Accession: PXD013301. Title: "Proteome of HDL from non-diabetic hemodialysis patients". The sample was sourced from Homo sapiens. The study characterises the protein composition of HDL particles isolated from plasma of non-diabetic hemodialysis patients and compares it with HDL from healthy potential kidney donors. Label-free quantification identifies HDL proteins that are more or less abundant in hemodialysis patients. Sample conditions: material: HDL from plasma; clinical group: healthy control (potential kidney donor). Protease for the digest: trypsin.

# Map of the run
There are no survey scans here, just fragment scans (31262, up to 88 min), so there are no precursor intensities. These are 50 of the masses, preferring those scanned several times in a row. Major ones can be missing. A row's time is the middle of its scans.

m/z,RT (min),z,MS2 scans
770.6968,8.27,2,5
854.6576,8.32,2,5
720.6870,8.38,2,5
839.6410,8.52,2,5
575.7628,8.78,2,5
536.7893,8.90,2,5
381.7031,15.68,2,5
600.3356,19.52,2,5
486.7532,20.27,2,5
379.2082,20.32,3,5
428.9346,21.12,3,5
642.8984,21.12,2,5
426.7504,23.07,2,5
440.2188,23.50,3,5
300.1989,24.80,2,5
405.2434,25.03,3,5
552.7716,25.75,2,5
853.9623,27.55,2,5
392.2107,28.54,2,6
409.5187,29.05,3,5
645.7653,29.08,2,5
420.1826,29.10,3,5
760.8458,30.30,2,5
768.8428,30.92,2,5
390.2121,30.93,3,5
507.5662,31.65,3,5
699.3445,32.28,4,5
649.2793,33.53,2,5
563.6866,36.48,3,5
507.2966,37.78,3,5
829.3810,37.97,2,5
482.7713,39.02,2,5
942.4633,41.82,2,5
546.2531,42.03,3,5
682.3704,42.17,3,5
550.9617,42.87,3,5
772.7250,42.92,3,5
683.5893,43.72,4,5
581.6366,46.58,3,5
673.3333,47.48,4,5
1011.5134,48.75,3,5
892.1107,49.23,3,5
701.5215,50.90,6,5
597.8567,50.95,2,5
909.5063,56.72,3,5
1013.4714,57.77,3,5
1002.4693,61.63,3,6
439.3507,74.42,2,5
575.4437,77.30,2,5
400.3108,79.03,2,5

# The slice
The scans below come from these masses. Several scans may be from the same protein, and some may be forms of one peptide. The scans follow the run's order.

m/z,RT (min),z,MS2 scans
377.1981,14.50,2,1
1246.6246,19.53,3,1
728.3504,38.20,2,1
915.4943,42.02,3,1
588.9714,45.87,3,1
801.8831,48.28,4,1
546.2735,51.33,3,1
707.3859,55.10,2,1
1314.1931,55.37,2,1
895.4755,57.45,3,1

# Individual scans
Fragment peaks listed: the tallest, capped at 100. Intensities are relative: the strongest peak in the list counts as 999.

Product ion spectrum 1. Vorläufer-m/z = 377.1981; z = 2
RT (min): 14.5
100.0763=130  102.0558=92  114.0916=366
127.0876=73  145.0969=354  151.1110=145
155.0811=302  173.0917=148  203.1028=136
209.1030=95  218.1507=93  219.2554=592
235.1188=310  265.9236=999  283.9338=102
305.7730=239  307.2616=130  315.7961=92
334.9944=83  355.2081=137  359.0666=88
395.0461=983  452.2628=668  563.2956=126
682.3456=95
What each peak is: 218.1507 = y2, 355.2081 = y3, 452.2628 = y4, 682.3456 = y6, 173.0917 = b2, 563.2956 = y5-H2O, 155.0811 = b2-H2O, 145.0969 = a2, 102.0558 = Imm-E
Proposed peptide: ATEPHAK 0.98

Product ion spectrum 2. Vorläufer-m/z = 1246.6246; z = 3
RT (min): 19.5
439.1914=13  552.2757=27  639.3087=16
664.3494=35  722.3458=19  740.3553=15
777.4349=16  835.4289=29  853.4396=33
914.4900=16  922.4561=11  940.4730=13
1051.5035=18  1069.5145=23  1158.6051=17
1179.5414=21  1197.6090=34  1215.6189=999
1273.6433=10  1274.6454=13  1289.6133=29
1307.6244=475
What each peak is: none
Proposed peptide: no reliable match

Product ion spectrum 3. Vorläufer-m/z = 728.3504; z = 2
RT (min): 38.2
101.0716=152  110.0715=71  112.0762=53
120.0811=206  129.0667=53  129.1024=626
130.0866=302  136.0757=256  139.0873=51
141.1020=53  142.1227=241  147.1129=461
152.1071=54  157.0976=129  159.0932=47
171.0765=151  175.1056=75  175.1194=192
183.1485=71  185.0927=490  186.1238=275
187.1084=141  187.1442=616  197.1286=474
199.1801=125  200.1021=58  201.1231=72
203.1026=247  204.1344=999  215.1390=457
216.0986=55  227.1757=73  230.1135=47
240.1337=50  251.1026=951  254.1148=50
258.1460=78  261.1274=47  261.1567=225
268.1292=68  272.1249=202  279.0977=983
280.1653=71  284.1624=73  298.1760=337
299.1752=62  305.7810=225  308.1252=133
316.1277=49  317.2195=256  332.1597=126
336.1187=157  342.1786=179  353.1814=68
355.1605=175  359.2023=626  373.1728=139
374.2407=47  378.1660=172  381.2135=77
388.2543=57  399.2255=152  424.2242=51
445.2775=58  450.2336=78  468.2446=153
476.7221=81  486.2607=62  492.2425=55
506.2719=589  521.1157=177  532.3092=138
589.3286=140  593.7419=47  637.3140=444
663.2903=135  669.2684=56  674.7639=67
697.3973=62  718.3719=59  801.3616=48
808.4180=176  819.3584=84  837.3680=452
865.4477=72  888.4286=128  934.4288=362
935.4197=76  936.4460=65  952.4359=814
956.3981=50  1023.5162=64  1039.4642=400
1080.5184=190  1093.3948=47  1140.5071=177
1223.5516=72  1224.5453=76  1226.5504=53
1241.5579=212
What each peak is: 175.1194 = y1, 359.2023 = y3, 506.2719 = y4, 637.3140 = y5, 952.4359 = y7, 476.7221 = y7^2, 1039.4642 = y8, 1140.5071 = y9, 1241.5579 = y10, 215.1390 = b2, 342.1786 = y3-NH3, 837.3680 = y6-H2O, 934.4288 = y7-H2O, 935.4197 = y7-NH3, 1223.5516 = y10-H2O, 1224.5453 = y10-NH3, 663.2903 = y11-NH3^2, 197.1286 = b2-H2O, 298.1760 = b3-H2O, 399.2255 = b4-H2O, 486.2607 = b5-H2O, 187.1442 = a2, 332.1597 = internal-FPS, 120.0811 = Imm-F, 159.0932 = Imm-W
Proposed peptide: ITTTSPW[+31.9898]MFPSR 0.85

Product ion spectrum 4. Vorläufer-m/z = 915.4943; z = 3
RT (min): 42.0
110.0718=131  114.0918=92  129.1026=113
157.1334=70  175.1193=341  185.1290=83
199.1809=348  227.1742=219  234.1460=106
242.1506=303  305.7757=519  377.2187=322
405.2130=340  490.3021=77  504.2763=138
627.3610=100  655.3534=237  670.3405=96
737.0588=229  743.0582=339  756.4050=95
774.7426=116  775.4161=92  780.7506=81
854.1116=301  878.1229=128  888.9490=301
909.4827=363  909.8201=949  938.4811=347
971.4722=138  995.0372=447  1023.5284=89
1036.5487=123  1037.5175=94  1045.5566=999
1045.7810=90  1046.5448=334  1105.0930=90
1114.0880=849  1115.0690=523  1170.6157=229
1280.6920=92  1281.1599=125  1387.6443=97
What each peak is: 175.1193 = y1, 504.2763 = y4, 775.4161 = y6, 1037.5175 = y8, 888.9490 = y15^2, 938.4811 = y16^2, 995.0372 = y17^2, 1045.5566 = y18^2, 1114.0880 = y19^2, 1170.6157 = y20^2, 1280.6920 = y22^2, 854.1116 = y22^3, 185.1290 = b2, 242.1506 = b3, 405.2130 = b4, 655.3534 = b6, 756.4050 = b7, 1036.5487 = y18-H2O^2, 1105.0930 = y19-H2O^2, 157.1334 = a2, 377.2187 = a4, 627.3610 = a6, 909.4827 = prec-H2O^3, 909.8201 = prec-NH3^3, 110.0718 = Imm-H
Proposed peptide: LAGYLHTLVQNLVNNGYVRDETVR 0.90

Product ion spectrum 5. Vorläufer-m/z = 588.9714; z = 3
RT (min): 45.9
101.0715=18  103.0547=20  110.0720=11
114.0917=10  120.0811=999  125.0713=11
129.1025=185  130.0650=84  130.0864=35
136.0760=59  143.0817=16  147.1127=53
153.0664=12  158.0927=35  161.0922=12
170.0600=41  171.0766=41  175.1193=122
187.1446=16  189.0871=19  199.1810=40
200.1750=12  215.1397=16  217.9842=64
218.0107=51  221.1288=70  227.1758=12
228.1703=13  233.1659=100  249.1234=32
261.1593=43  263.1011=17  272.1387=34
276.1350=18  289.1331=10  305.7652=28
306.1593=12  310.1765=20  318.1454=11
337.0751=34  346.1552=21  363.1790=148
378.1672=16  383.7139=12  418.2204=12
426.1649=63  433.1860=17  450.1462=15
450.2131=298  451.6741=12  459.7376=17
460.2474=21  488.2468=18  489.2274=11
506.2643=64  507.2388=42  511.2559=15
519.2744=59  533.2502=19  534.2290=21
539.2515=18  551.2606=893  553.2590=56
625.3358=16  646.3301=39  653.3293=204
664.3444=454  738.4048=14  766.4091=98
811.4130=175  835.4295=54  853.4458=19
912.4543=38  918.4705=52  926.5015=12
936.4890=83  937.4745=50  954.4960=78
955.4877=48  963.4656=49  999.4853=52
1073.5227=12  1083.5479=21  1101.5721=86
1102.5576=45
What each peak is: 175.1193 = y1, 306.1593 = y2, 363.1790 = y3, 450.2131 = y4, 551.2606 = y5, 276.1350 = y5^2, 664.3444 = y6, 811.4130 = y7, 912.4543 = y8, 999.4853 = y9, 228.1703 = b2, 506.2643 = b4, 653.3293 = b5, 766.4091 = b6, 383.7139 = b6^2, 853.4458 = b7, 954.4960 = b8, 1101.5721 = b9, 158.0927 = y1-NH3, 289.1331 = y2-NH3, 346.1552 = y3-NH3, 433.1860 = y4-NH3, 533.2502 = y5-H2O, 534.2290 = y5-NH3, 646.3301 = y6-H2O, 488.2468 = b4-H2O, 489.2274 = b4-NH3, 835.4295 = b7-H2O, 418.2204 = b7-H2O^2, 936.4890 = b8-H2O, 937.4745 = b8-NH3, 1083.5479 = b9-H2O, 200.1750 = a2, 625.3358 = a5, 926.5015 = a8, 161.0922 = internal-ST-CO, 171.0766 = internal-ST-H2O, 187.1446 = internal-IT-CO, 189.0871 = internal-ST, 215.1397 = internal-IT, 221.1288 = internal-TF-CO, 233.1659 = internal-FL-CO, 249.1234 = internal-TF, 261.1593 = internal-FL, 263.1011 = internal-DF, 378.1672 = internal-VYD, 426.1649 = internal-YDF, 539.2515 = internal-YDFL, 120.0811 = Imm-F, 136.0760 = Imm-Y
Proposed peptide: KVYDFLSTFITSGMR 0.99

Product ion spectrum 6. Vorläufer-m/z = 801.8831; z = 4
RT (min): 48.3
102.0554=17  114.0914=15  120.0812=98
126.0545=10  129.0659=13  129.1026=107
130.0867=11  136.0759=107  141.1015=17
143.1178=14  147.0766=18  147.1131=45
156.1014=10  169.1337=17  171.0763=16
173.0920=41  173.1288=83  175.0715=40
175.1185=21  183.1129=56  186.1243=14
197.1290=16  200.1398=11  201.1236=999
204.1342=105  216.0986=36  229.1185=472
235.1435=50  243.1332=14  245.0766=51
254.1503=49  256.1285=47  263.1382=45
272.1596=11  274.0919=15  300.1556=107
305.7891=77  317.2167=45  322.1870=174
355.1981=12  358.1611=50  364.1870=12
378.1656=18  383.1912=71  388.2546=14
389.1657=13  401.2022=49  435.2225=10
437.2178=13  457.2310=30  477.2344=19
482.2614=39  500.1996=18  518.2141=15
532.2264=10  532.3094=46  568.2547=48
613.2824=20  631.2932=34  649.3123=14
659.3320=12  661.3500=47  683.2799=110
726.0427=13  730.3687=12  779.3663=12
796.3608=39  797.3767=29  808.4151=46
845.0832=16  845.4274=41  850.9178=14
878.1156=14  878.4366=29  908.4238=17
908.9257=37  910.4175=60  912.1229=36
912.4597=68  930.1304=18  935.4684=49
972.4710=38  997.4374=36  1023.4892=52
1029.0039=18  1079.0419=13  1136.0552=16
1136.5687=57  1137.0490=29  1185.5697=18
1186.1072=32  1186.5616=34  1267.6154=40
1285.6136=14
What each peak is: 175.1185 = y1, 322.1870 = y2, 437.2178 = y3, 568.2547 = y4, 683.2799 = y5, 796.3608 = y6, 910.4175 = y7, 997.4374 = y8, 175.0715 = b2, 389.1657 = b4, 518.2141 = b5, 631.2932 = b6, 730.3687 = b7, 256.1285 = b3-H2O, 500.1996 = b5-H2O, 613.2824 = b6-H2O, 147.0766 = a2, 797.3767 = prec-H2O^4, 355.1981 = internal-PVAS, 358.1611 = internal-DEL, 364.1870 = internal-YSL, 383.1912 = internal-DPVA, 457.2310 = internal-VDEL, 102.0554 = Imm-E, 120.0812 = Imm-F, 136.0759 = Imm-Y
Proposed peptide: SSVDELVGIDYSLMKDPVASTSNLDMDFR 0.90

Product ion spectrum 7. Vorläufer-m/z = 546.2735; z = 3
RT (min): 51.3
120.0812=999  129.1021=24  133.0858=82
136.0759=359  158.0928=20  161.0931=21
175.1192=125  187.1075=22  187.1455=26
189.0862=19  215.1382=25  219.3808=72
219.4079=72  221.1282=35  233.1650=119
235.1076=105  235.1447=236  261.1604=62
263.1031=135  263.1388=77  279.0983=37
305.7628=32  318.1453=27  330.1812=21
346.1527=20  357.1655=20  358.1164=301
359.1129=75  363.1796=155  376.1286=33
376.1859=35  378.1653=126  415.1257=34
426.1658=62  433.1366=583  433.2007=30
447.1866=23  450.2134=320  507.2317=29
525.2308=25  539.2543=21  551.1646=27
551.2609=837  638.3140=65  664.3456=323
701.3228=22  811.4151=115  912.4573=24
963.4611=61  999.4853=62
Relative to scan 5, the neutral mass is about 128.09 Da lighter. Recurring here: scan 5's y1, y3, y4, y5, y6, y7, y8 and y9. Shifted by that mass: scan 5's b4 to 378.1653 (b3 here), b5 to 525.2308 (b4 here), b6 to 638.3140 (b5 here).
What each peak is: 175.1192 = y1, 363.1796 = y3, 450.2134 = y4, 551.2609 = y5, 664.3456 = y6, 811.4151 = y7, 912.4573 = y8, 999.4853 = y9, 263.1388 = b2, 378.1653 = b3, 525.2308 = b4, 638.3140 = b5, 158.0928 = y1-NH3, 346.1527 = y3-NH3, 507.2317 = b4-H2O, 235.1447 = a2, 161.0931 = internal-ST-CO, 187.1455 = internal-IT-CO, 189.0862 = internal-ST, 215.1382 = internal-IT, 233.1650 = internal-FL-CO, 235.1076 = internal-DF-CO, 261.1604 = internal-FL, 263.1031 = internal-DF, 279.0983 = internal-YD, 376.1859 = internal-DFL, 426.1658 = internal-YDF, 120.0812 = Imm-F, 136.0759 = Imm-Y
Proposed peptide: VYDFLSTFITSGMR 0.99

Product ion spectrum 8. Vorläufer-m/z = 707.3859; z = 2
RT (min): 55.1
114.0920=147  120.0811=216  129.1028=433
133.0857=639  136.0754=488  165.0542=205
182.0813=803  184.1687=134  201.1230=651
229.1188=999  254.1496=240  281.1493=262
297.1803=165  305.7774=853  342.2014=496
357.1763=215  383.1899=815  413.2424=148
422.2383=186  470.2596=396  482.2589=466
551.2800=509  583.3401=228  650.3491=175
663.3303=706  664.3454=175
What each peak is: 182.0813 = y1, 281.1493 = y2, 663.3303 = y6, 229.1188 = b2, 342.2014 = b3, 413.2424 = b4, 470.2596 = b5, 583.3401 = b6, 201.1230 = a2, 254.1496 = internal-PGV, 383.1899 = internal-PGVE, 422.2383 = internal-PAPGV, 482.2589 = internal-PGVEV, 551.2800 = internal-PAPGVE, 136.0754 = Imm-Y
Proposed peptide: DLLAGLPAPGVEVY 0.99

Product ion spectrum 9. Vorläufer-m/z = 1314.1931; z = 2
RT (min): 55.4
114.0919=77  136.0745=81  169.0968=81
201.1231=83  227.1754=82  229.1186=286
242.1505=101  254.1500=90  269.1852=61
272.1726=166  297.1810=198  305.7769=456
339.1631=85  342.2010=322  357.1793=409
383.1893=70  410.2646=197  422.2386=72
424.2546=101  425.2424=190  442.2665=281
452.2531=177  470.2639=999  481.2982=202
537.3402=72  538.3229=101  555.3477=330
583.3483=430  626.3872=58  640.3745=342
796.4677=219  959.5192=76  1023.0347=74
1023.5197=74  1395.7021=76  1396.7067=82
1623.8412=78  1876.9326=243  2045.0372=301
Compared with scan 8, this peptide measures about 1213.61 Da heavier. Shared peaks include that scan's b2, b3, b5 and b6. Shifted by that mass: that scan's y1 to 1395.7021 (y12 here), y6 to 1876.9326 (y17 here).
What each peak is: 272.1726 = y2, 640.3745 = y6, 796.4677 = y8, 959.5192 = y9, 1395.7021 = y12, 1623.8412 = y14, 1876.9326 = y17, 1023.0347 = y19^2, 229.1186 = b2, 342.2010 = b3, 470.2639 = b5, 583.3483 = b6, 2045.0372 = b20, 452.2531 = b5-H2O, 201.1231 = a2, 442.2665 = a5, 555.3477 = a6, 169.0968 = internal-PA, 227.1754 = internal-LL, 242.1505 = internal-LAG, 254.1500 = internal-PGV, 383.1893 = internal-PGVE, 422.2386 = internal-PAPGV, 136.0745 = Imm-Y, 1396.7067 = y12 M+1
Proposed peptide: DLLAGLPAPGVEVYC[+57.0215]LYGVGLPTPR 0.98

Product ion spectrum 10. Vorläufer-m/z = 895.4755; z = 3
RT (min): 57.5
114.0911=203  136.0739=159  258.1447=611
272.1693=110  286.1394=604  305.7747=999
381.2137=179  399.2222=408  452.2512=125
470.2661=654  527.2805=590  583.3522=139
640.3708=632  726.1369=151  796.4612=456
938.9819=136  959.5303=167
What each peak is: 272.1693 = y2, 583.3522 = y5, 796.4612 = y8, 959.5303 = y9, 938.9819 = y17^2, 286.1394 = b2, 399.2222 = b3, 470.2661 = b4, 527.2805 = b5, 640.3708 = b6, 381.2137 = b3-H2O, 452.2512 = b4-H2O, 258.1447 = a2, 136.0739 = Imm-Y
Proposed peptide: [+57.0215]-DLLAGLPAPGVEVYC[+57.0215]LYGVGLPTPR 0.35 or D[+57.0215]LLAGLPAPGVEVYC[+57.0215]LYGVGLPTPR 0.05
These differ only in where the modification sits.

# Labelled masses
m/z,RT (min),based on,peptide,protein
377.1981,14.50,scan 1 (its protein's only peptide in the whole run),ATEPHAK,TNNI3 (rests on one peptide)
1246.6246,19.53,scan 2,no label,-
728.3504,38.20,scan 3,ITTTSPW[+31.9898]MFPSR,LCAT
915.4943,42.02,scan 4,LAGYLHTLVQNLVNNGYVRDETVR,LCAT
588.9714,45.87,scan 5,KVYDFLSTFITSGMR,PLTP
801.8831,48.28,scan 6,SSVDELVGIDYSLMKDPVASTSNLDMDFR,PLTP
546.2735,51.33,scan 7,VYDFLSTFITSGMR,PLTP
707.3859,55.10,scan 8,DLLAGLPAPGVEVY,LCAT
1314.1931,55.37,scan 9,DLLAGLPAPGVEVYC[+57.0215]LYGVGLPTPR,LCAT
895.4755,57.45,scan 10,[+57.0215]-DLLAGLPAPGVEVYC[+57.0215]LYGVGLPTPR (only a guess),"LCAT, if the peptide is right"

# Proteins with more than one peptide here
- Scans 3, 4, 8 and 9: 4 peptides of Phosphatidylcholine-sterol acyltransferase (LCAT, P04180). These scans cover residues 141-164, 269-280 and 323-347 of its 440 residues. Scan 10 may belong here too.
- Scans 5, 6 and 7: 3 peptides of Phospholipid transfer protein (PLTP, P55058). These scans cover residues 163-177 and 207-235 of its 493 residues.